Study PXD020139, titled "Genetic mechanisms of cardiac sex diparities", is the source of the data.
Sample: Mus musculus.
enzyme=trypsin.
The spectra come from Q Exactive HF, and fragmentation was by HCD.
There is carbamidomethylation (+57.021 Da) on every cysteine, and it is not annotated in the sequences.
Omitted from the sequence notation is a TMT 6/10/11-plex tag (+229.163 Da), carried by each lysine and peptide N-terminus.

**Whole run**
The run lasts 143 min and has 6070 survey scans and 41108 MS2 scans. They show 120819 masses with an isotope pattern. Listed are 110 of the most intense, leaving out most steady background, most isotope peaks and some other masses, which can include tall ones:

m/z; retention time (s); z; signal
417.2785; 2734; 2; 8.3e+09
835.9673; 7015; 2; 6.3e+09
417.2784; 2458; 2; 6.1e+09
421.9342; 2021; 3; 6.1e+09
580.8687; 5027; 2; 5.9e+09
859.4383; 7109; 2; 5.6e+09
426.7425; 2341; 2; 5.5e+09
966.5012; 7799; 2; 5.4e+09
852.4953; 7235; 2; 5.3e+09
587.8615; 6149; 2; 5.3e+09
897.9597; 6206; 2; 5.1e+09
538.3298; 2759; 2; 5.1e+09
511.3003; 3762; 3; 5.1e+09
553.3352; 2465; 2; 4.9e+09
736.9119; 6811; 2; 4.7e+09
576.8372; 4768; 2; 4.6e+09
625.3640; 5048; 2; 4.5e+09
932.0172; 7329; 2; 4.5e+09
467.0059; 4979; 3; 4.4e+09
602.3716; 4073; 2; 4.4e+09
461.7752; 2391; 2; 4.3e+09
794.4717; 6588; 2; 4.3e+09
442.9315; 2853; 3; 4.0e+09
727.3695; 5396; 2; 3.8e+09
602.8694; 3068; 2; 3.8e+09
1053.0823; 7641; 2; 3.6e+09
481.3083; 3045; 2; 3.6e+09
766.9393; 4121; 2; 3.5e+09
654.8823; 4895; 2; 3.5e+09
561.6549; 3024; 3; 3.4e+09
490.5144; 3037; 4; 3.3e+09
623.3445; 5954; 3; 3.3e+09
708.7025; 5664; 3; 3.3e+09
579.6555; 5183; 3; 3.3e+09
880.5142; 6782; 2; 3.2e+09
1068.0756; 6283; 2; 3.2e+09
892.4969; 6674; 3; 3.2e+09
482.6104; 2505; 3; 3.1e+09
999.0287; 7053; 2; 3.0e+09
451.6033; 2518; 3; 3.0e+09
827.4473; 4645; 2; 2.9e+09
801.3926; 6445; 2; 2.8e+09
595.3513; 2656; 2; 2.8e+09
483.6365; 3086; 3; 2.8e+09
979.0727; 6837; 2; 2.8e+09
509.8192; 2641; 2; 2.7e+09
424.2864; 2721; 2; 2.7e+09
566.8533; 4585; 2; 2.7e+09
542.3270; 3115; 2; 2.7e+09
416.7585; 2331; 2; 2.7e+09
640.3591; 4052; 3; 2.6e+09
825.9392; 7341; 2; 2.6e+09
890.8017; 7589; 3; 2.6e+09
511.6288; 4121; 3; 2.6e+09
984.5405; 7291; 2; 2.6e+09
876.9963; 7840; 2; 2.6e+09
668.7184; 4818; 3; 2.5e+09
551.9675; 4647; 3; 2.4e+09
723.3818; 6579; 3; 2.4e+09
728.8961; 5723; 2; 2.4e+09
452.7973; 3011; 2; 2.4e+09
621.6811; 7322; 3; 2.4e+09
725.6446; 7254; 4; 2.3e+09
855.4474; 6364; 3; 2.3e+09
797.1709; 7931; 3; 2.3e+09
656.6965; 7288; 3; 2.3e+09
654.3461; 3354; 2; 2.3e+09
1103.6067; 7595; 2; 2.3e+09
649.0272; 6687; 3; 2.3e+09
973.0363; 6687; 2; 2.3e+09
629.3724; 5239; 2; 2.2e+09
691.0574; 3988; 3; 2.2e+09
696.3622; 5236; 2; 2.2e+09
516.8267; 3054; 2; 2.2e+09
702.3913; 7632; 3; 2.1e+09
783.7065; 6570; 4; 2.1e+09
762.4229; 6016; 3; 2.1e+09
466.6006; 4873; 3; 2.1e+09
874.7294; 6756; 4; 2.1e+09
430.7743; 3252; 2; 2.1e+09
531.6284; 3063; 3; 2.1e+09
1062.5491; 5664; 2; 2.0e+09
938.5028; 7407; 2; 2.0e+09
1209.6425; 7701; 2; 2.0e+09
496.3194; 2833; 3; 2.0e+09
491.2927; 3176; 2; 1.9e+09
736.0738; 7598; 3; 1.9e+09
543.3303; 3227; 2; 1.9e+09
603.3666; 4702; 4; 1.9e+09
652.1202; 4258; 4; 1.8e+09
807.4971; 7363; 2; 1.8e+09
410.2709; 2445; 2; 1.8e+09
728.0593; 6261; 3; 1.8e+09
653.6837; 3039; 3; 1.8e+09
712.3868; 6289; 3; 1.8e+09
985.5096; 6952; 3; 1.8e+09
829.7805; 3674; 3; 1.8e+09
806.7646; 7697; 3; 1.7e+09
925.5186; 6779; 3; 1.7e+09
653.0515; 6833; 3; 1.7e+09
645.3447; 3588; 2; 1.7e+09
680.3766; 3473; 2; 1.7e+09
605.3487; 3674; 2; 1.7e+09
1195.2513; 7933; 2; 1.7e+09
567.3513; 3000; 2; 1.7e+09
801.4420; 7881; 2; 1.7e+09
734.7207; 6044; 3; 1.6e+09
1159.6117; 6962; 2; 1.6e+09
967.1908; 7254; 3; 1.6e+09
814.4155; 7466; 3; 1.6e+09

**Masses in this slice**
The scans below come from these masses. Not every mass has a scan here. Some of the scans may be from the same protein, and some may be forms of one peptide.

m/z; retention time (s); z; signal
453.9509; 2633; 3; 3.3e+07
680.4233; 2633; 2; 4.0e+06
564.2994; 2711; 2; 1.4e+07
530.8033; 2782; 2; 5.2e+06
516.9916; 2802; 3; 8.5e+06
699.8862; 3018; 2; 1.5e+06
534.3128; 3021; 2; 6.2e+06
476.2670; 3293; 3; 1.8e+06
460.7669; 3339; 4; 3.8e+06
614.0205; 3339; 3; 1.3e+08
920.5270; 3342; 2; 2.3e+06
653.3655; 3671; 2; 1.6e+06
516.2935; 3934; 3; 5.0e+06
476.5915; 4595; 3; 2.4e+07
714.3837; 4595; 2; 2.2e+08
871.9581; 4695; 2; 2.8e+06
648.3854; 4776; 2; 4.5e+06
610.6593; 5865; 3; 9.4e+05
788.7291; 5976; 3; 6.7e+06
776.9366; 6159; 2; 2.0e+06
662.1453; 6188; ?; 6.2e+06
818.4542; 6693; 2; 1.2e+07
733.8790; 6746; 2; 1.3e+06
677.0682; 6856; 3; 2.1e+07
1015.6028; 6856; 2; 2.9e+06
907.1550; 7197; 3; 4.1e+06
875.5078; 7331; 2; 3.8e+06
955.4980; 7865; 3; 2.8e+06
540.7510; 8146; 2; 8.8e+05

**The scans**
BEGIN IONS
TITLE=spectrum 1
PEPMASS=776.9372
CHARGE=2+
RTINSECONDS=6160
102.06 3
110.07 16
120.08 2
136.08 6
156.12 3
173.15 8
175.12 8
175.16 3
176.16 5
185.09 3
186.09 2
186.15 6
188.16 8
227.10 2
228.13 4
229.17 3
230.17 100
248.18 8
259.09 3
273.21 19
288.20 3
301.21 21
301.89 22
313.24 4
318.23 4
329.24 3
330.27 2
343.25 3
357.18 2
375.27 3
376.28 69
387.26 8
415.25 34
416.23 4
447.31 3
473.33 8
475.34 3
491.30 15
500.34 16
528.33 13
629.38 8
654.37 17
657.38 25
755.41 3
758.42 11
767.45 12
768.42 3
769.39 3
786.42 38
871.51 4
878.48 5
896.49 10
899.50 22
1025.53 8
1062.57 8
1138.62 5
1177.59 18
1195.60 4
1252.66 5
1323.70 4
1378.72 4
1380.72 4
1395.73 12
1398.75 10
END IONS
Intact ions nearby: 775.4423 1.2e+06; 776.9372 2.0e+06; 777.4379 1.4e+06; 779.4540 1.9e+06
Peak identities: 102.06 -> Imm-E; 136.08 -> Imm-Y; 228.13 -> internal-NL; 230.17 -> cleaved tag; 259.09 -> internal-EE; 273.21 -> a1; 301.21 -> b1; 357.18 -> internal-NLE; 376.28 -> y1; 387.26 -> a2; 415.25 -> b2; 491.30 -> y2; 500.34 -> a3; 528.33 -> b3; 629.38 -> a4; 654.37 -> y3; 657.38 -> b4; 758.42 -> a5; 767.45 -> y4; 768.42 -> prec-NH3²⁺; 769.39 -> b5-NH3; 786.42 -> b5; 871.51 -> a6; 878.48 -> y5-H2O; 896.49 -> y5; 899.50 -> b6; 1025.53 -> y6; 1062.57 -> b7; 1138.62 -> y7; 1177.59 -> b8; 1252.66 -> y8
Possible identities: {"ANLEELYDK": "confident, 99%"}
Source protein: Required for meiotic nuclear division protein 1 homolog (Rmnd1, Q8CI78)

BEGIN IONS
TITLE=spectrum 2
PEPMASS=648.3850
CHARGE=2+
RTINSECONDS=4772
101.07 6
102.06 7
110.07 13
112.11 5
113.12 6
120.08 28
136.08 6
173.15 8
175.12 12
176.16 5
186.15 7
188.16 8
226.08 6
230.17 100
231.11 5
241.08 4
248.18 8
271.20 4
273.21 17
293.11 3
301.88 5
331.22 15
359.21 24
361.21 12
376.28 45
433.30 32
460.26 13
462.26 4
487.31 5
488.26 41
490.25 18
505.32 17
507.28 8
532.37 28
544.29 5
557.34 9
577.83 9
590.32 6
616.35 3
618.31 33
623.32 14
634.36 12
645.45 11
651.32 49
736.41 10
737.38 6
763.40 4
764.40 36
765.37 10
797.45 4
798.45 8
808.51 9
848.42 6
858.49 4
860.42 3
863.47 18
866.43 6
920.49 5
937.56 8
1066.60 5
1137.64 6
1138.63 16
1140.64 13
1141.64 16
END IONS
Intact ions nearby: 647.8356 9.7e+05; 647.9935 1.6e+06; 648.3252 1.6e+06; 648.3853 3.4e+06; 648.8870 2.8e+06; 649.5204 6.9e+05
Peak identities: 102.06 -> Imm-E; 136.08 -> Imm-Y; 230.17 -> cleaved tag; 293.11 -> internal-EY; 331.22 -> a1; 359.21 -> b1; 376.28 -> y1; 433.30 -> y2; 460.26 -> a2; 488.26 -> b2; 532.37 -> y3; 623.32 -> a3; 645.45 -> y4; 651.32 -> b3; 736.41 -> a4; 764.40 -> b4; 808.51 -> y5; 863.47 -> b5; 920.49 -> b6; 937.56 -> y6
Possible identities: {"EEYIVGK": "confident, 99%"}
Source protein: A-kinase anchor protein 1, mitochondrial (Akap1, O08715)

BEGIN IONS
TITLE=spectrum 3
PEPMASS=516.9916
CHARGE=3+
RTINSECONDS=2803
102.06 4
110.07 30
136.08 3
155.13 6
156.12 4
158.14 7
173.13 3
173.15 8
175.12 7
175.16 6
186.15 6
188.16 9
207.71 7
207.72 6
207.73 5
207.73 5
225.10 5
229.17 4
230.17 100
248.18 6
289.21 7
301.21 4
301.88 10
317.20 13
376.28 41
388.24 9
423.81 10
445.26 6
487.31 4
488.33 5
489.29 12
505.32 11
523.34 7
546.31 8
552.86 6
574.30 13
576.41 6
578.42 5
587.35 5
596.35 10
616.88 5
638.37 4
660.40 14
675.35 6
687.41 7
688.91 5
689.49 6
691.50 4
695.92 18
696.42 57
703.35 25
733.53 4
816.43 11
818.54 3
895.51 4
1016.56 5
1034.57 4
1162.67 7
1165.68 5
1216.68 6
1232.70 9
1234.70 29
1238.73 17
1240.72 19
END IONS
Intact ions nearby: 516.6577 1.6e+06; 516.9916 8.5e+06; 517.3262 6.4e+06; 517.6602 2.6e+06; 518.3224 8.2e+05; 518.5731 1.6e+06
Peak identities: 102.06 -> Imm-E; 230.17 -> cleaved tag; 289.21 -> a1; 317.20 -> b1; 376.28 -> y1; 423.81 -> y3²⁺; 445.26 -> b2; 488.33 -> y4²⁺; 546.31 -> a3; 552.86 -> y5²⁺; 574.30 -> b3; 587.35 -> b6²⁺; 616.88 -> y6²⁺; 675.35 -> a4; 703.35 -> b4; 733.53 -> y2; 816.43 -> b5
Possible identities: {"SQEEIKK": "tentative, 50%", "SQEELKK": "tentative, 50%"}
Source protein: Protein 4.1 (Epb41, P48193) (or a close relative)

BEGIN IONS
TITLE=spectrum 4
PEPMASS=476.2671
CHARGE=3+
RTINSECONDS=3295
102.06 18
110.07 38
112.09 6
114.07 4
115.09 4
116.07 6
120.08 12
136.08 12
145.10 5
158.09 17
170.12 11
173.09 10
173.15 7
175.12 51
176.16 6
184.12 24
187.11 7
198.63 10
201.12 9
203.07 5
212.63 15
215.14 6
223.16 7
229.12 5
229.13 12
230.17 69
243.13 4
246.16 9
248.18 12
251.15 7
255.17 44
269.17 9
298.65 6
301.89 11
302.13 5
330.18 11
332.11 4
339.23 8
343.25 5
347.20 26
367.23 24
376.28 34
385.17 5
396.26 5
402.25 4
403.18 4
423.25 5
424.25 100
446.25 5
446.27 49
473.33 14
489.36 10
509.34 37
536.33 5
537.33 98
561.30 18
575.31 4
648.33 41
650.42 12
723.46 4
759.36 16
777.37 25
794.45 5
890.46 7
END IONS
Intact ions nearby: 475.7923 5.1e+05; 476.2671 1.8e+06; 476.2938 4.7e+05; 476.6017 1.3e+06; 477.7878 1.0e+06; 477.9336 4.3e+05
Peak identities: 102.06 -> Imm-E; 110.07 -> Imm-H; 112.09 -> Imm-R-NH3; 145.10 -> internal-TA-CO; 158.09 -> y1-NH3; 173.09 -> internal-TA; 175.12 -> y1; 184.12 -> b1²⁺; 201.12 -> internal-VT; 203.07 -> internal-SD; 212.63 -> b2²⁺; 215.14 -> internal-LE-CO; 229.13 -> y2-NH3; 230.17 -> cleaved tag; 243.13 -> internal-LE; 246.16 -> y2; 269.17 -> b3²⁺; 302.13 -> internal-SDV; 330.18 -> y3-NH3; 332.11 -> internal-ESD; 339.23 -> a1; 347.20 -> y3; 367.23 -> b1; 396.26 -> a2; 403.18 -> internal-SDVT; 424.25 -> b2; 446.27 -> y4; 509.34 -> a3; 537.33 -> b3; 561.30 -> y5; 648.33 -> y6; 650.42 -> b4; 759.36 -> y7-H2O; 777.37 -> y7; 890.46 -> y8
Possible identities: {"HGLLESDVTAR": "confident, 99%"}
Source protein: Spectrin alpha chain, erythrocytic 1 (Spta1, P08032)

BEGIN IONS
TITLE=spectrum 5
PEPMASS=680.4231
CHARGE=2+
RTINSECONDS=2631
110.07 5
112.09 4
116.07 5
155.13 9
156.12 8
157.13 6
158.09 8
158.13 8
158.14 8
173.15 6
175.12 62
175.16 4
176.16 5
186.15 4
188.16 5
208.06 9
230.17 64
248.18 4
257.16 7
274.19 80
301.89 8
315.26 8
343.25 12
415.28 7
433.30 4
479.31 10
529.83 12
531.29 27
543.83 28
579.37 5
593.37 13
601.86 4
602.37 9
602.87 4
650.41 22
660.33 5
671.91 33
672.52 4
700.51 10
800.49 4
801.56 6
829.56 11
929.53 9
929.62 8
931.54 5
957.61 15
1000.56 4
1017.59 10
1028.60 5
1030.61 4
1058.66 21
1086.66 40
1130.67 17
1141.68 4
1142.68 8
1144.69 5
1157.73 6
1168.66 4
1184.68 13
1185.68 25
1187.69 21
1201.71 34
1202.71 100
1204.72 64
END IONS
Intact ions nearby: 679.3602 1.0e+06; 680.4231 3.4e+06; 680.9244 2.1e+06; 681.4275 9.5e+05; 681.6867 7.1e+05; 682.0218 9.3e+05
Peak identities: 112.09 -> Imm-R-NH3; 158.09 -> y1-NH3; 175.12 -> y1; 230.17 -> cleaved tag; 257.16 -> y2-NH3; 274.19 -> y2; 315.26 -> a1; 343.25 -> b1; 479.31 -> b4²⁺; 531.29 -> y4; 543.83 -> b5²⁺; 593.37 -> b6²⁺; 660.33 -> y5; 671.91 -> prec-NH3²⁺; 672.52 -> a2; 700.51 -> b2; 801.56 -> a3; 829.56 -> b3; 929.62 -> a4; 957.61 -> b4; 1000.56 -> y6-NH3; 1017.59 -> y6; 1058.66 -> a5; 1086.66 -> b5
Possible identities: {"LKEQEVR": "confident, 99%"}
Source protein: NADH dehydrogenase [ubiquinone] 1 beta subcomplex subunit 5, mitochondrial (Ndufb5, Q9CQH3)

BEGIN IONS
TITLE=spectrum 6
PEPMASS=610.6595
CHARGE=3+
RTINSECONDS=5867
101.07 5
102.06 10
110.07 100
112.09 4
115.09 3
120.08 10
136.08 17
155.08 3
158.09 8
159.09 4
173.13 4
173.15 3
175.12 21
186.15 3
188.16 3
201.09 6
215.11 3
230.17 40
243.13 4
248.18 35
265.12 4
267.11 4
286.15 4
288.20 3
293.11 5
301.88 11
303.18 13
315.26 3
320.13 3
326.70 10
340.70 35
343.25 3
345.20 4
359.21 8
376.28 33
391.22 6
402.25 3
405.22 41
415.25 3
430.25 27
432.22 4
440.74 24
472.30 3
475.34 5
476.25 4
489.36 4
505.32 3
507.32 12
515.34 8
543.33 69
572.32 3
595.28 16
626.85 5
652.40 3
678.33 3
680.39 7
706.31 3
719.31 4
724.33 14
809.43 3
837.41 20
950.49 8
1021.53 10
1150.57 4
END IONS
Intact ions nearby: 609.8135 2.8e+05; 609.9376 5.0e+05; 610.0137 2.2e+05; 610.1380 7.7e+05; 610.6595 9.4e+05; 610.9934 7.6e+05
Peak identities: 102.06 -> Imm-E; 110.07 -> Imm-H; 112.09 -> Imm-R-NH3; 136.08 -> Imm-Y; 158.09 -> y1-NH3; 175.12 -> y1; 201.09 -> internal-EA; 215.11 -> y2-NH3; 230.17 -> cleaved tag; 243.13 -> internal-LE; 265.12 -> internal-EY-CO; 267.11 -> internal-HE; 286.15 -> y3-NH3; 293.11 -> internal-EY; 303.18 -> y3; 340.70 -> b4²⁺; 359.21 -> b1; 402.25 -> a2; 405.22 -> b5²⁺; 430.25 -> b2; 432.22 -> y4; 440.74 -> b6²⁺; 515.34 -> a3; 543.33 -> b3; 595.28 -> y5; 652.40 -> a4; 680.39 -> b4; 706.31 -> y6-H2O; 724.33 -> y6; 809.43 -> b5; 837.41 -> y7; 950.49 -> y8; 1021.53 -> y9; 1150.57 -> y10
Possible identities: {"EALHEALLEYEAGR": "confident, 99%"}
Source protein: Steroid hormone receptor ERR1 (Esrra, O08580)

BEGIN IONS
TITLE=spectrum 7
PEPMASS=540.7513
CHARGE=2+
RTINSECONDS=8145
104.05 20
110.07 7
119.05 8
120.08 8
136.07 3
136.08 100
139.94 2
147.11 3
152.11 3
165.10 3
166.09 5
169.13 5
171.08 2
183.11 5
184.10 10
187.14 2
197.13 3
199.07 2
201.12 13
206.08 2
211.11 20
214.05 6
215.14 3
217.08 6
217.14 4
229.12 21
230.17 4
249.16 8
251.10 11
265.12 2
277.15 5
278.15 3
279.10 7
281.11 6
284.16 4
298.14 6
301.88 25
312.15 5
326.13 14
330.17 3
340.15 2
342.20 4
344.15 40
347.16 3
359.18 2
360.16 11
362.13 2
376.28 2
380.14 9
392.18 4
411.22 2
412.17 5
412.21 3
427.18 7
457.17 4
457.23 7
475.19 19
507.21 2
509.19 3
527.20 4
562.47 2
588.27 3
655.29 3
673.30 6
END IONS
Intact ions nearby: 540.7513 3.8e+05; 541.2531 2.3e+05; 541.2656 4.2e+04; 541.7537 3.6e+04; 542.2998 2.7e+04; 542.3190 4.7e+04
Peak identities: no assignments
Possible identities: no confident match

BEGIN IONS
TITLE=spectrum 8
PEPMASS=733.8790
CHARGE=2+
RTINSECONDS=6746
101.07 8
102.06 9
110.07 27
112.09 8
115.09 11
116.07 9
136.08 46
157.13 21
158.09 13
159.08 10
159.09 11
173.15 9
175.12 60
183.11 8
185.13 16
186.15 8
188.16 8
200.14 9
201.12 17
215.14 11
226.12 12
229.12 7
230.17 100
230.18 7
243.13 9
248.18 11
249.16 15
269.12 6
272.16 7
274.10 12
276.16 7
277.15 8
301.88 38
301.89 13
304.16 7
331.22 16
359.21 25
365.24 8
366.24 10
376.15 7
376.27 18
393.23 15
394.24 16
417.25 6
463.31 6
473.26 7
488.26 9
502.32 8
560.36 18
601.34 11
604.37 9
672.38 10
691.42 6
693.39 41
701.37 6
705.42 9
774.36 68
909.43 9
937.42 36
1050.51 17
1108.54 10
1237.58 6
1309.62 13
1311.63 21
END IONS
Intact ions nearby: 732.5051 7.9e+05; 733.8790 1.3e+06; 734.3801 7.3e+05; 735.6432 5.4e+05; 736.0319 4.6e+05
Peak identities: 102.06 -> Imm-E; 112.09 -> Imm-R-NH3; 136.08 -> Imm-Y; 158.09 -> y1-NH3; 159.09 -> Imm-W; 175.12 -> y1; 230.17 -> cleaved tag; 304.16 -> y2; 331.22 -> a1; 359.21 -> b1; 417.25 -> y3; 473.26 -> b2; 693.39 -> y5; 774.36 -> b4; 909.43 -> a5; 937.42 -> b5; 1050.51 -> b6; 1108.54 -> y8
Possible identities: {"ENWDYLLER": "confident, 99%"}
Source protein: Spectrin alpha chain, erythrocytic 1 (Spta1, P08032)

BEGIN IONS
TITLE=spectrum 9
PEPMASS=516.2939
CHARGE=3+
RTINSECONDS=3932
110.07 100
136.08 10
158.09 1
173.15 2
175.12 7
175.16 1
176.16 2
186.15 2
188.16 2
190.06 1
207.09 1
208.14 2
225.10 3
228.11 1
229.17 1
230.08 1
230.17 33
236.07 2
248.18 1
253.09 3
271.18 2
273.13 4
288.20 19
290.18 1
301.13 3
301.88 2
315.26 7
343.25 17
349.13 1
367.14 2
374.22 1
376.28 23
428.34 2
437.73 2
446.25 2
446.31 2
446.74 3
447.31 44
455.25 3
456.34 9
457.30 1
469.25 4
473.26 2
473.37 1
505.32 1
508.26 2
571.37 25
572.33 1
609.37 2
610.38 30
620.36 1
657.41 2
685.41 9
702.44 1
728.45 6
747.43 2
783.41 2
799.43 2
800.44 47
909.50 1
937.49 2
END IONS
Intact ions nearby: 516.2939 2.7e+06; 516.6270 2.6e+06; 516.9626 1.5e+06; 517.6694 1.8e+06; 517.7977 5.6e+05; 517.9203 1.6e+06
Peak identities: 110.07 -> Imm-H; 136.08 -> Imm-Y; 225.10 -> internal-DH-CO; 230.08 -> internal-DN; 230.17 -> cleaved tag; 253.09 -> internal-DH; 273.13 -> internal-HY-CO; 301.13 -> internal-HY; 315.26 -> a1; 343.25 -> b1; 367.14 -> internal-NDH; 374.22 -> y4²⁺; 376.28 -> y1; 428.34 -> a2; 447.31 -> y2; 456.34 -> b2; 469.25 -> b6²⁺; 571.37 -> b3; 610.38 -> y3; 657.41 -> a4; 685.41 -> b4; 747.43 -> y4; 783.41 -> b5-NH3; 800.44 -> b5; 909.50 -> a6; 937.49 -> b6
Possible identities: {"LIDNDHYAK": "confident, 99%"}
Source protein: Spectrin alpha chain, erythrocytic 1 (Spta1, P08032)

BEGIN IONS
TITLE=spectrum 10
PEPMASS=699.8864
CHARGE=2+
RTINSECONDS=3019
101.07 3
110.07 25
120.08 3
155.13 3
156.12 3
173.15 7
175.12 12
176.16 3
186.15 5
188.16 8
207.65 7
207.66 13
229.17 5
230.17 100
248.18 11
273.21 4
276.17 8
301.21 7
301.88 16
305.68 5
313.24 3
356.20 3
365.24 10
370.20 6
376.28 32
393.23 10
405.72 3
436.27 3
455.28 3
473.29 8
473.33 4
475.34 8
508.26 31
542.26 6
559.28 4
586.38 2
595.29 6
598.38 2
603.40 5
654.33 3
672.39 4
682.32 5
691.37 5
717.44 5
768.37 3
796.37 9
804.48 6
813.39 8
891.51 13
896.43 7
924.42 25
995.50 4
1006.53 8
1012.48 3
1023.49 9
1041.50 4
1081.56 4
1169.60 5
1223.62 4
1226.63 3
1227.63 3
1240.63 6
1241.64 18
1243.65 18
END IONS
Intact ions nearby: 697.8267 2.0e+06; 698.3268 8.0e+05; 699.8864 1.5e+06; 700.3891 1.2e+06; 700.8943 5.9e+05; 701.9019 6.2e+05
Peak identities: 101.07 -> Imm-Q; 230.17 -> cleaved tag; 365.24 -> a1; 376.28 -> y1; 393.23 -> b1; 475.34 -> y2; 508.26 -> b2; 586.38 -> y3-NH3; 595.29 -> b3; 603.40 -> y3; 654.33 -> a4; 682.32 -> b4; 691.37 -> prec-NH3²⁺; 717.44 -> y4; 768.37 -> a5; 796.37 -> b5; 804.48 -> y5; 891.51 -> y6; 896.43 -> a6; 924.42 -> b6; 995.50 -> a7; 1006.53 -> y7; 1023.49 -> b7
Possible identities: {"YDSSNQVK": "confident, 99%"}
Source protein: Methyl-CpG-binding domain protein 3 (Mbd3, Q9Z2D8)

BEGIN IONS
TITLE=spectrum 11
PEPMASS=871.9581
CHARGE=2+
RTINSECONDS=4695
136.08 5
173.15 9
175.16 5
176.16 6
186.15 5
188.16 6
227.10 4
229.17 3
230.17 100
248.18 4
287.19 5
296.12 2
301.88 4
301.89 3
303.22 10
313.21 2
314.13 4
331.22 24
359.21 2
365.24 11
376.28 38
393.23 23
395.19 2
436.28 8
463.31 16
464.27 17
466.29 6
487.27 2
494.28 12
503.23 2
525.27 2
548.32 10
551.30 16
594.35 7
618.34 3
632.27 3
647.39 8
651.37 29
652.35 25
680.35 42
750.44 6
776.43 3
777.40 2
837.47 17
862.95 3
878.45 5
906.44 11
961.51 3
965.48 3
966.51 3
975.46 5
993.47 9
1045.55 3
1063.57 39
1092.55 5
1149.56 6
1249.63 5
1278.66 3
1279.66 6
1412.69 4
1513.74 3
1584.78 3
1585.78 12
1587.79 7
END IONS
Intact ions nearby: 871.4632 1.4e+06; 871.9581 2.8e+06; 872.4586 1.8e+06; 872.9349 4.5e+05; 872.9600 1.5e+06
Peak identities: 136.08 -> Imm-Y; 227.10 -> internal-EP; 230.17 -> cleaved tag; 296.12 -> internal-PES-H2O; 303.22 -> a1; 314.13 -> internal-PES; 331.22 -> b1; 376.28 -> y1; 463.31 -> y2; 466.29 -> a2; 494.28 -> b2; 551.30 -> b3; 594.35 -> y3; 651.37 -> y4; 652.35 -> a4; 680.35 -> b4; 750.44 -> y5; 777.40 -> b5; 837.47 -> y6; 862.95 -> prec-H2O²⁺; 878.45 -> a6; 906.44 -> b6; 965.48 -> a7; 966.51 -> y7; 975.46 -> b7-H2O; 993.47 -> b7; 1045.55 -> y8-H2O; 1063.57 -> y8; 1092.55 -> b8; 1149.56 -> b9; 1249.63 -> y10; 1412.69 -> y11
Possible identities: {"TYGEPESVGMSK": "confident, 99%"}
Source protein: Emerin (Emd, O08579)
Likely also present: YAPGYNAEVGDK (2+, m/z 871.46): 464.27 -> b2; 548.32 -> y3; 618.34 -> b4; 647.39 -> y4; 776.43 -> y5; 961.51 -> y7; 1278.66 -> y10

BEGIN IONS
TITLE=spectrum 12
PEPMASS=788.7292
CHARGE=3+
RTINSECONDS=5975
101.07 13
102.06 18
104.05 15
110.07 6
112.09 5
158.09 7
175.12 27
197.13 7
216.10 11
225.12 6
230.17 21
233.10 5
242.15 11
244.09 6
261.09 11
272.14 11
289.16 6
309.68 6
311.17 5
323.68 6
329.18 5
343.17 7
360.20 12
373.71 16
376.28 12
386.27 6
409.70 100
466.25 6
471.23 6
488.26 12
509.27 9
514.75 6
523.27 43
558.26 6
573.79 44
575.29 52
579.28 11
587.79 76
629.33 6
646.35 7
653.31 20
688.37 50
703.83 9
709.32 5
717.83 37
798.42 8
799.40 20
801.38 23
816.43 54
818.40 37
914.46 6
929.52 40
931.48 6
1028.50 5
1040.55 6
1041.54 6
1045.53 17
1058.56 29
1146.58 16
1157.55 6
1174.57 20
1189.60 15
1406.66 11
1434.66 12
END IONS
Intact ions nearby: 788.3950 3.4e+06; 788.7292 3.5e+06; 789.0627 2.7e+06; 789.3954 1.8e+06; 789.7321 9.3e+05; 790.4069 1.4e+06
Peak identities: no assignments
Possible identities: unidentified

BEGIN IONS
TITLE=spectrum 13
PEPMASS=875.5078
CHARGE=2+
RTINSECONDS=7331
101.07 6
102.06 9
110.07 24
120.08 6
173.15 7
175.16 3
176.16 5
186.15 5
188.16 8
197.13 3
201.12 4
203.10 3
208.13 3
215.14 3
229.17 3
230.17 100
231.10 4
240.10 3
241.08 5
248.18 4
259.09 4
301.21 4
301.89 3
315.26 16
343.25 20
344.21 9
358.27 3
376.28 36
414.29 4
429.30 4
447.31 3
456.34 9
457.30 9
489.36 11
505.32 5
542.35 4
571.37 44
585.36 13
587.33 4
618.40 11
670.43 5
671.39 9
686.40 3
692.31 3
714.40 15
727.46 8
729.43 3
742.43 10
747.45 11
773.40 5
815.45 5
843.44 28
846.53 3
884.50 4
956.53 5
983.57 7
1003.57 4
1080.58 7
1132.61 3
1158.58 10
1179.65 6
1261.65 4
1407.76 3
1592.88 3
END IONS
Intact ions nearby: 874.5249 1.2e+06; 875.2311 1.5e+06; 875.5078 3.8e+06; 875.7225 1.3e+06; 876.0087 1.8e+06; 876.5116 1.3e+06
Peak identities: 102.06 -> Imm-E; 120.08 -> Imm-F; 230.17 -> cleaved tag; 315.26 -> a1; 343.25 -> b1; 358.27 -> y1-H2O; 376.28 -> y1; 456.34 -> b2; 489.36 -> y2; 571.37 -> b3; 618.40 -> y3; 670.43 -> b4; 727.46 -> b5; 729.43 -> y4-H2O; 747.45 -> y4; 1003.57 -> b7; 1080.58 -> y7; 1132.61 -> b8; 1179.65 -> y8; 1261.65 -> b9; 1407.76 -> y10
Possible identities: {"ILDVGFEEELK": "confident, 99%"}
Source protein: ATP-dependent RNA helicase DDX18 (Ddx18, Q8K363)

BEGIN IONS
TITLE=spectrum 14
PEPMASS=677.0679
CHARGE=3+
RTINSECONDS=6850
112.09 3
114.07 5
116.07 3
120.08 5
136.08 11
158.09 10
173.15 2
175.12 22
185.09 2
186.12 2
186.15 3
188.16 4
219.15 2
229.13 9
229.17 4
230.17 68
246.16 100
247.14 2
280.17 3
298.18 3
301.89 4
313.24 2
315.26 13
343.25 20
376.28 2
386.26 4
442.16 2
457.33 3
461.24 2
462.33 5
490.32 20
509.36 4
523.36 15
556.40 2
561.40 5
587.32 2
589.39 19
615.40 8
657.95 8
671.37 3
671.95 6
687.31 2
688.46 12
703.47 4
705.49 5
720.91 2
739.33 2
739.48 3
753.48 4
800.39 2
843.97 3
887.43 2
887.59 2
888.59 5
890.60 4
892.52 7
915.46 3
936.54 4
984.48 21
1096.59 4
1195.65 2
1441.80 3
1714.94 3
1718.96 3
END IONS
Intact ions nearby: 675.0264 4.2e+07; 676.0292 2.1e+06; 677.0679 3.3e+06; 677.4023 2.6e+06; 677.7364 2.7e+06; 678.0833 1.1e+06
Peak identities: 112.09 -> Imm-R-NH3; 120.08 -> Imm-F; 136.08 -> Imm-Y; 158.09 -> y1-NH3; 175.12 -> y1; 185.09 -> internal-PS; 219.15 -> internal-FV-CO; 229.13 -> y2-NH3; 230.17 -> cleaved tag; 246.16 -> y2; 247.14 -> internal-FV; 280.17 -> internal-PSL-H2O; 298.18 -> internal-PSL; 315.26 -> a1; 343.25 -> b1; 442.16 -> internal-YYD; 457.33 -> internal-VK; 461.24 -> internal-PSLY; 462.33 -> a2; 490.32 -> b2; 523.36 -> b5²⁺; 556.40 -> internal-VVK; 561.40 -> a3; 589.39 -> b3; 615.40 -> b7²⁺; 671.37 -> y9²⁺; 671.95 -> b8²⁺; 687.31 -> y5; 688.46 -> b4; 703.47 -> internal-FVVK; 720.91 -> y10²⁺; 739.33 -> internal-PSLYYD; 753.48 -> b9²⁺; 800.39 -> y6; 843.97 -> y12²⁺; 887.43 -> y7; 892.52 -> b11²⁺; 984.48 -> y8
Possible identities: {"LFVVKPSLYYDAR": "confident, 99%"}
Source protein: NADH dehydrogenase [ubiquinone] 1 beta subcomplex subunit 5, mitochondrial (Ndufb5, Q9CQH3)

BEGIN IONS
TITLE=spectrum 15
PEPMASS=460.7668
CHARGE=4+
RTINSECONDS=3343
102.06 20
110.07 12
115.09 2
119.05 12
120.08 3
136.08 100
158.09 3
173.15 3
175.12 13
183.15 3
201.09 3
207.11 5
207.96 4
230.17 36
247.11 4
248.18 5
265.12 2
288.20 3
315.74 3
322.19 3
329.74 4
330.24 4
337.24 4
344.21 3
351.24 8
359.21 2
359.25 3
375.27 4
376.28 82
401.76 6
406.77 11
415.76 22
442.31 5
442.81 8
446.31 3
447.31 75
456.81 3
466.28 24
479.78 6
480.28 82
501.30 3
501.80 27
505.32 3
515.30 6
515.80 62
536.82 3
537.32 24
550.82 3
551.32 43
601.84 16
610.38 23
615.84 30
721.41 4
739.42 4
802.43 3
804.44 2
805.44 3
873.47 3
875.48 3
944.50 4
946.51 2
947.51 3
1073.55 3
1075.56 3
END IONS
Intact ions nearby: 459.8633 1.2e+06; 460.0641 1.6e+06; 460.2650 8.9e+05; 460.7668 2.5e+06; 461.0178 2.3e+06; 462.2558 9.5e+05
Peak identities: 102.06 -> Imm-E; 136.08 -> Imm-Y; 201.09 -> internal-EA; 230.17 -> cleaved tag; 344.21 -> b1; 351.24 -> b2²⁺; 359.25 -> y1-NH3; 376.28 -> y1; 415.76 -> b3²⁺; 447.31 -> y2; 480.28 -> b4²⁺; 515.80 -> b5²⁺; 551.32 -> b6²⁺; 610.38 -> y3; 615.84 -> b7²⁺; 721.41 -> y4-H2O; 739.42 -> y4
Possible identities: {"NKEEAAEYAK": "confident, 99%"}
Source protein: Small ribosomal subunit protein eS6 (Rps6, P62754)

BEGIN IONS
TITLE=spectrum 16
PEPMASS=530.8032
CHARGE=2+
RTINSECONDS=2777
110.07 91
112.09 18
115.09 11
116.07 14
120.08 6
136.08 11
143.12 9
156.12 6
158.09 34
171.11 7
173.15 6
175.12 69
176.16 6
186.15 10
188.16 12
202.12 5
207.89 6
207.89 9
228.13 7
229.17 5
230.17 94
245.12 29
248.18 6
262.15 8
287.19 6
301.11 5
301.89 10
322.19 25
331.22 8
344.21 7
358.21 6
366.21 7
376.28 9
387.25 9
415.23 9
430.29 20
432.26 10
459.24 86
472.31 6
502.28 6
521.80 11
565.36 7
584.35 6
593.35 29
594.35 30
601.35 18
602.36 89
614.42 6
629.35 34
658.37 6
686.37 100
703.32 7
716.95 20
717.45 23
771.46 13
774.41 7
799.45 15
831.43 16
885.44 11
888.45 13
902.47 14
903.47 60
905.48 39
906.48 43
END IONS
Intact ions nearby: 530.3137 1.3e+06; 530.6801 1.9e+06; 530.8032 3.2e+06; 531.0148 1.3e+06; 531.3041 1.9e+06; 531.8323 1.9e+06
Peak identities: 112.09 -> Imm-R-NH3; 158.09 -> y1-NH3; 175.12 -> y1; 228.13 -> internal-AVG; 230.17 -> cleaved tag; 245.12 -> y2-NH3; 262.15 -> y2; 287.19 -> b1; 344.21 -> b2; 358.21 -> y3-NH3; 415.23 -> y4-NH3; 432.26 -> y4; 459.24 -> b3; 521.80 -> prec-H2O²⁺; 584.35 -> y6-H2O; 601.35 -> a5; 602.36 -> y6; 629.35 -> b5; 658.37 -> a6; 686.37 -> b6; 771.46 -> a7; 774.41 -> y8; 799.45 -> b7
Possible identities: {"GGDAVGLSR": "confident, 99%"}
Source protein: Proline rich basic protein 1 (Prob1, A0A087WR45)

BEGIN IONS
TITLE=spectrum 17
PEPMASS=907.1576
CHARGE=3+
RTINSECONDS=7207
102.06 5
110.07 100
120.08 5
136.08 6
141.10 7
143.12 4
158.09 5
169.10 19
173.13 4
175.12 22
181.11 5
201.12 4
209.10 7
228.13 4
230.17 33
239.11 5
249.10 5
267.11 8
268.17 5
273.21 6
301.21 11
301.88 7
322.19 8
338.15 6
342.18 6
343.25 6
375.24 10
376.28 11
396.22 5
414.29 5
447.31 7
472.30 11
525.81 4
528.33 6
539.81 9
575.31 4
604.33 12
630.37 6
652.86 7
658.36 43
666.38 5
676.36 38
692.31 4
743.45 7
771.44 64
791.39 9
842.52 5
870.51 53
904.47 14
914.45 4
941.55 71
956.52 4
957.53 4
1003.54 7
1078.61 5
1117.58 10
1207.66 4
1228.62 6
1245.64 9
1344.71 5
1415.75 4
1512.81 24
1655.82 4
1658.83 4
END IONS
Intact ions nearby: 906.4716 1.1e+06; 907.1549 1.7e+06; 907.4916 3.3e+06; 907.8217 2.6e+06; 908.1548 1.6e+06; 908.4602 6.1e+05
Peak identities: 102.06 -> Imm-E; 110.07 -> Imm-H; 141.10 -> internal-PA-CO; 158.09 -> y1-NH3; 169.10 -> internal-PA; 173.13 -> internal-SL-CO; 175.12 -> y1; 181.11 -> internal-AH-CO; 201.12 -> internal-SL; 209.10 -> internal-AH; 228.13 -> internal-VQ; 230.17 -> cleaved tag; 239.11 -> internal-HE-CO; 249.10 -> internal-HE-H2O; 267.11 -> internal-HE; 268.17 -> internal-PAV; 338.15 -> internal-AHE; 342.18 -> internal-VQN; 343.25 -> b1; 375.24 -> y3; 396.22 -> internal-PAVQ; 472.30 -> b2; 539.81 -> b8²⁺; 575.31 -> y5; 604.33 -> b9²⁺; 630.37 -> a4; 652.86 -> b10²⁺; 658.36 -> b4; 676.36 -> y6; 743.45 -> a5; 771.44 -> b5; 791.39 -> y7; 842.52 -> a6; 870.51 -> b6; 904.47 -> y8; 941.55 -> b7; 956.52 -> b16-NH3²⁺; 1003.54 -> y9; 1078.61 -> b8; 1117.58 -> y10; 1207.66 -> b9; 1228.62 -> y11-NH3; 1245.64 -> y11; 1344.71 -> y12; 1415.75 -> y13; 1512.81 -> y14
Possible identities: {"LEGELVAHEPAVQNVLDTAESLR": "confident, 99%"}
Source protein: Spectrin alpha chain, erythrocytic 1 (Spta1, P08032)

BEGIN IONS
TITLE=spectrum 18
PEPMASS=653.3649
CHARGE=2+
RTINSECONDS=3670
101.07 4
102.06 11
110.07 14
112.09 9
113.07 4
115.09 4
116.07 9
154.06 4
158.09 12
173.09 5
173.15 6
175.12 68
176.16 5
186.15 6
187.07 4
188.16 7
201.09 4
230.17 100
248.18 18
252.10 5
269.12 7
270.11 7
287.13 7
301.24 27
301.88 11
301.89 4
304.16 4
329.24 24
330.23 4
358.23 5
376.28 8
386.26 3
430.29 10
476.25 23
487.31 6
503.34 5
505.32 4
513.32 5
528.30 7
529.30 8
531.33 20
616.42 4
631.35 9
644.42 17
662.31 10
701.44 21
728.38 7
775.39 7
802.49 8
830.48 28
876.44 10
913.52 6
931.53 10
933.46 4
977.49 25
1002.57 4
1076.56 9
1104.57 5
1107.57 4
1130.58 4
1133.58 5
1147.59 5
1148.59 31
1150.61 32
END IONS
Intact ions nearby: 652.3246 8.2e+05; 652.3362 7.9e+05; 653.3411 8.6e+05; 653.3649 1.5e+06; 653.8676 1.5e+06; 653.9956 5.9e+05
Peak identities: 102.06 -> Imm-E; 112.09 -> Imm-R-NH3; 158.09 -> y1-NH3; 173.09 -> internal-TA; 175.12 -> y1; 187.07 -> internal-GE; 201.09 -> internal-AE; 230.17 -> cleaved tag; 287.13 -> y2-NH3; 301.24 -> a1; 304.16 -> y2; 329.24 -> b1; 430.29 -> b2; 476.25 -> y4; 503.34 -> a3; 513.32 -> b3-H2O; 531.33 -> b3; 616.42 -> a4; 644.42 -> b4; 662.31 -> y6; 701.44 -> b5; 775.39 -> y7; 802.49 -> a6; 830.48 -> b6; 876.44 -> y8; 913.52 -> b7-H2O; 931.53 -> b7; 977.49 -> y9; 1002.57 -> b8
Possible identities: {"VTTLGETAER": "confident, 99%"}
Source protein: Spectrin alpha chain, erythrocytic 1 (Spta1, P08032)

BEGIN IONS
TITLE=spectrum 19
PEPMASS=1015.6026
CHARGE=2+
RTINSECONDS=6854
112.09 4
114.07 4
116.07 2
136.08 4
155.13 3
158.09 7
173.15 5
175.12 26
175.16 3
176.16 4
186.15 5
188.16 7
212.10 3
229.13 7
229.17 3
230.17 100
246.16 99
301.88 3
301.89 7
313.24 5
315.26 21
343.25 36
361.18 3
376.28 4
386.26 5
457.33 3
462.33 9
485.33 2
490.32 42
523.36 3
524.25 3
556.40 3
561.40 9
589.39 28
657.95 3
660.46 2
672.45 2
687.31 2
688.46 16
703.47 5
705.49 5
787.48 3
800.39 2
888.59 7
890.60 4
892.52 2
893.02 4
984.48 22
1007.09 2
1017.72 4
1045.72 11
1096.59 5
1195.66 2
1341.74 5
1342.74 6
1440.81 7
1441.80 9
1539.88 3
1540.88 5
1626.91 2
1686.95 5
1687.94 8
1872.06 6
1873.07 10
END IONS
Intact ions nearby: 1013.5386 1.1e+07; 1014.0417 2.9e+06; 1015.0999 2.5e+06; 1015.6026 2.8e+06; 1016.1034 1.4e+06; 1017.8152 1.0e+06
Peak identities: 112.09 -> Imm-R-NH3; 136.08 -> Imm-Y; 158.09 -> y1-NH3; 175.12 -> y1; 229.13 -> y2-NH3; 230.17 -> cleaved tag; 246.16 -> y2; 315.26 -> a1; 343.25 -> b1; 361.18 -> y3; 457.33 -> internal-VK; 462.33 -> a2; 490.32 -> b2; 524.25 -> y4; 556.40 -> internal-VVK; 561.40 -> a3; 589.39 -> b3; 660.46 -> a4; 687.31 -> y5; 688.46 -> b4; 703.47 -> internal-FVVK; 800.39 -> y6; 892.52 -> b11²⁺; 893.02 -> b11²⁺+i; 984.48 -> y8; 1017.72 -> a5; 1045.72 -> b5; 1341.74 -> y9; 1342.74 -> y9+i; 1440.81 -> y10; 1441.80 -> y10+i; 1539.88 -> y11; 1540.88 -> y11+i; 1686.95 -> y12; 1687.94 -> y12+i
Possible identities: {"LFVVKPSLYYDAR with an M+1 precursor": "confident, 99%"}
Source protein: NADH dehydrogenase [ubiquinone] 1 beta subcomplex subunit 5, mitochondrial (Ndufb5, Q9CQH3)

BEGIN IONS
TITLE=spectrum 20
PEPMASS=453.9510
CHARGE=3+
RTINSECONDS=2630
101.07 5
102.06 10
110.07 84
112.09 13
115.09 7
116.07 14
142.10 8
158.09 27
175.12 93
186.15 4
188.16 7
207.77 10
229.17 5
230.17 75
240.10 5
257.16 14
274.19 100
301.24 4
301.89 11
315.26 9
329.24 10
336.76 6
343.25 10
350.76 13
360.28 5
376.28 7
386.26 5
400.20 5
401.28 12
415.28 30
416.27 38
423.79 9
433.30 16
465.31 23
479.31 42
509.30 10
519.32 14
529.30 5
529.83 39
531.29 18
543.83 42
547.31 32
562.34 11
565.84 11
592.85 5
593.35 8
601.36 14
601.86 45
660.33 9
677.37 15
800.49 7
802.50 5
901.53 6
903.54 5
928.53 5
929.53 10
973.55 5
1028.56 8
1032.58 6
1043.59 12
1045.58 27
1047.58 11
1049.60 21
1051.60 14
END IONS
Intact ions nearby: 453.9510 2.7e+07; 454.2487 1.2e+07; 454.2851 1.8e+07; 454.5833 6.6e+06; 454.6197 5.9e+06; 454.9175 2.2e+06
Same neutral mass as scan 5, at another charge and at about the same time. Recurring here: that scan's b1, b4²⁺, b5²⁺, y1, y2, y4 and y5.
Peak identities: 101.07 -> Imm-Q; 102.06 -> Imm-E; 112.09 -> Imm-R-NH3; 158.09 -> y1-NH3; 175.12 -> y1; 230.17 -> cleaved tag; 257.16 -> y2-NH3; 274.19 -> y2; 315.26 -> a1; 343.25 -> b1; 350.76 -> b2²⁺; 415.28 -> b3²⁺; 479.31 -> b4²⁺; 509.30 -> y6²⁺; 531.29 -> y4; 543.83 -> b5²⁺; 660.33 -> y5
Possible identities: {"LKEQEVR": "confident, 99%"}
Source protein: NADH dehydrogenase [ubiquinone] 1 beta subcomplex subunit 5, mitochondrial (Ndufb5, Q9CQH3)

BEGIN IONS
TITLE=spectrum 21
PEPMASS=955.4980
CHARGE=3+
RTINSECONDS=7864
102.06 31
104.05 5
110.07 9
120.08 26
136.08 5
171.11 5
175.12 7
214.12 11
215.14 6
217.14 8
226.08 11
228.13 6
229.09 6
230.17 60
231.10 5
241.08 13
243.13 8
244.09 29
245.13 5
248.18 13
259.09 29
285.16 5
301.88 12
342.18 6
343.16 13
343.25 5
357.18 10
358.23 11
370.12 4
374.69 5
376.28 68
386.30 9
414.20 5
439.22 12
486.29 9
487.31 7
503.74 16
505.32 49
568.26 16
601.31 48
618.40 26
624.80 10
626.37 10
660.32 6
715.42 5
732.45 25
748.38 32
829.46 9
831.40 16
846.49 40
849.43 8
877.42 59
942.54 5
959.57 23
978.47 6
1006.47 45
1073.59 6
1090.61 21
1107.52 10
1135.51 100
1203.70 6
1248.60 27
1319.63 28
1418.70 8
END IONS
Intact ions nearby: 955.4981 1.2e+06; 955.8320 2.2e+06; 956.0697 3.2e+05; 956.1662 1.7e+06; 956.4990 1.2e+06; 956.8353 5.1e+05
Peak identities: 102.06 -> Imm-E; 104.05 -> Imm-M; 120.08 -> Imm-F; 171.11 -> internal-AV; 214.12 -> internal-VN; 215.14 -> internal-EL-CO; 217.14 -> internal-IM-CO; 228.13 -> internal-LN; 229.09 -> internal-NN; 230.17 -> cleaved tag; 231.10 -> internal-EE-CO; 241.08 -> internal-EE-H2O; 243.13 -> internal-EL; 244.09 -> internal-QD; 245.13 -> internal-IM; 259.09 -> internal-EE; 285.16 -> internal-AVN; 342.18 -> internal-LNN; 343.16 -> internal-VNE; 357.18 -> internal-NEI; 358.23 -> b1; 376.28 -> y1; 414.20 -> internal-AVNE; 486.29 -> b2; 487.31 -> y2-H2O; 505.32 -> y2; 601.31 -> b3; 618.40 -> y3; 715.42 -> y4-NH3; 732.45 -> y4; 748.38 -> b4; 829.46 -> y5-NH3; 846.49 -> y5; 849.43 -> a5; 877.42 -> b5; 942.54 -> y6-NH3; 959.57 -> y6; 978.47 -> a6; 1006.47 -> b6; 1073.59 -> y7-NH3; 1090.61 -> y7; 1107.52 -> a7; 1135.51 -> b7; 1203.70 -> y8; 1248.60 -> b8; 1319.63 -> b9; 1418.70 -> b10
Possible identities: {"QQDFEEELAVNEIMLNNLEK": "confident, 99%"}
Source protein: Spectrin alpha chain, erythrocytic 1 (Spta1, P08032)

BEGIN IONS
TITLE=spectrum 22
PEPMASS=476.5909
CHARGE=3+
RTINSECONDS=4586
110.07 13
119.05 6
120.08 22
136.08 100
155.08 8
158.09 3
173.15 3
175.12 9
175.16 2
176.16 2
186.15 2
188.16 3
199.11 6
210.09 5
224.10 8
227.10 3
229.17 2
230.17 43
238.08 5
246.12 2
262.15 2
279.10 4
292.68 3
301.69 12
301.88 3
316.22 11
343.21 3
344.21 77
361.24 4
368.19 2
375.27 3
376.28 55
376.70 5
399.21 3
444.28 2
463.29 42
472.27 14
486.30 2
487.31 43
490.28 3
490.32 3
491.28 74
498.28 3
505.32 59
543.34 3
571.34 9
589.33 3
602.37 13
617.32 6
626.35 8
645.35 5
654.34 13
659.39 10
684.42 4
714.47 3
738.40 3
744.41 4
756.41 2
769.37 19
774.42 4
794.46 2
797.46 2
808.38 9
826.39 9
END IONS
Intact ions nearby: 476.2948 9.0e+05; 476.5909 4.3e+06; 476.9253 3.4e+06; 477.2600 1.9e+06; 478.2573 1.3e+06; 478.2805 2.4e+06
Peak identities: 120.08 -> Imm-F; 136.08 -> Imm-Y; 155.08 -> internal-GP; 199.11 -> internal-PE-CO; 227.10 -> internal-PE; 230.17 -> cleaved tag; 279.10 -> internal-YD; 292.68 -> y3-H2O²⁺; 301.69 -> y3²⁺; 316.22 -> a1; 344.21 -> b1; 376.28 -> y1; 463.29 -> a2; 487.31 -> y2-H2O; 491.28 -> b2; 505.32 -> y2; 602.37 -> y3; 626.35 -> a3; 654.34 -> b3; 659.39 -> y4; 756.41 -> y5-H2O; 769.37 -> b4; 774.42 -> y5; 808.38 -> b5-H2O; 826.39 -> b5
Possible identities: {"NFYDGPEK": "confident, 99%"}
Source protein: NADH dehydrogenase [ubiquinone] 1 beta subcomplex subunit 5, mitochondrial (Ndufb5, Q9CQH3)

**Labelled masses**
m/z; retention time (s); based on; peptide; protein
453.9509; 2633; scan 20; LKEQEVR; Ndufb5
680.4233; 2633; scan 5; LKEQEVR; Ndufb5
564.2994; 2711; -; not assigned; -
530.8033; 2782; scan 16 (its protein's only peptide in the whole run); GGDAVGLSR; Prob1 (rests on one peptide)
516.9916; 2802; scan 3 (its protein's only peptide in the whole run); SQEEIKK (I or L uncertain); Epb41 (or a close relative) (rests on one peptide)
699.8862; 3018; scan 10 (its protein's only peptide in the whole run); YDSSNQVK; Mbd3 (rests on one peptide)
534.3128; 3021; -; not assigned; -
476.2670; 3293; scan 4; HGLLESDVTAR; Spta1
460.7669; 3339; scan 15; NKEEAAEYAK; Rps6
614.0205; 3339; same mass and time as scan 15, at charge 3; NKEEAAEYAK; Rps6
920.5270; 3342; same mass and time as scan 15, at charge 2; NKEEAAEYAK; Rps6
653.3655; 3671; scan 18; VTTLGETAER; Spta1
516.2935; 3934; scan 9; LIDNDHYAK; Spta1
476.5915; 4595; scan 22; NFYDGPEK; Ndufb5
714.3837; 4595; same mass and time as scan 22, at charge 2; NFYDGPEK; Ndufb5
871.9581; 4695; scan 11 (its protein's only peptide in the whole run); TYGEPESVGMSK; Emd (rests on one peptide)
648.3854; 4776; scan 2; EEYIVGK; Akap1
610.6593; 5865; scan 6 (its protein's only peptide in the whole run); EALHEALLEYEAGR; Esrra (rests on one peptide)
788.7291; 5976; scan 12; not assigned; -
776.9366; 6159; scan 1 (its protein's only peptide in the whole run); ANLEELYDK; Rmnd1 (rests on one peptide)
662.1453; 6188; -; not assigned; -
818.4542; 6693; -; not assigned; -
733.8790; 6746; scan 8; ENWDYLLER; Spta1
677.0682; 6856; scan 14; LFVVKPSLYYDAR; Ndufb5
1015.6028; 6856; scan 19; LFVVKPSLYYDAR with an M+1 precursor; Ndufb5
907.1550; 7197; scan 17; LEGELVAHEPAVQNVLDTAESLR; Spta1
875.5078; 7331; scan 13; ILDVGFEEELK; Ddx18
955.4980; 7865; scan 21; QQDFEEELAVNEIMLNNLEK; Spta1
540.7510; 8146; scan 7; not assigned; -

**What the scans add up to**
- Scans 4, 8, 9, 17, 18 and 21: 6 peptides of Spectrin alpha chain, erythrocytic 1 (Spta1, P08032). These scans cover residues 621-640, 727-737, 1237-1246, 1458-1466, 1585-1593 and 1756-1778 of its 2415 residues.
- Scans 5, 14, 19, 20 and 22: 3 peptides of NADH dehydrogenase [ubiquinone] 1 beta subcomplex subunit 5, mitochondrial (Ndufb5, Q9CQH3). These scans cover residues 54-66, 124-131 and 151-157 of its 189 residues.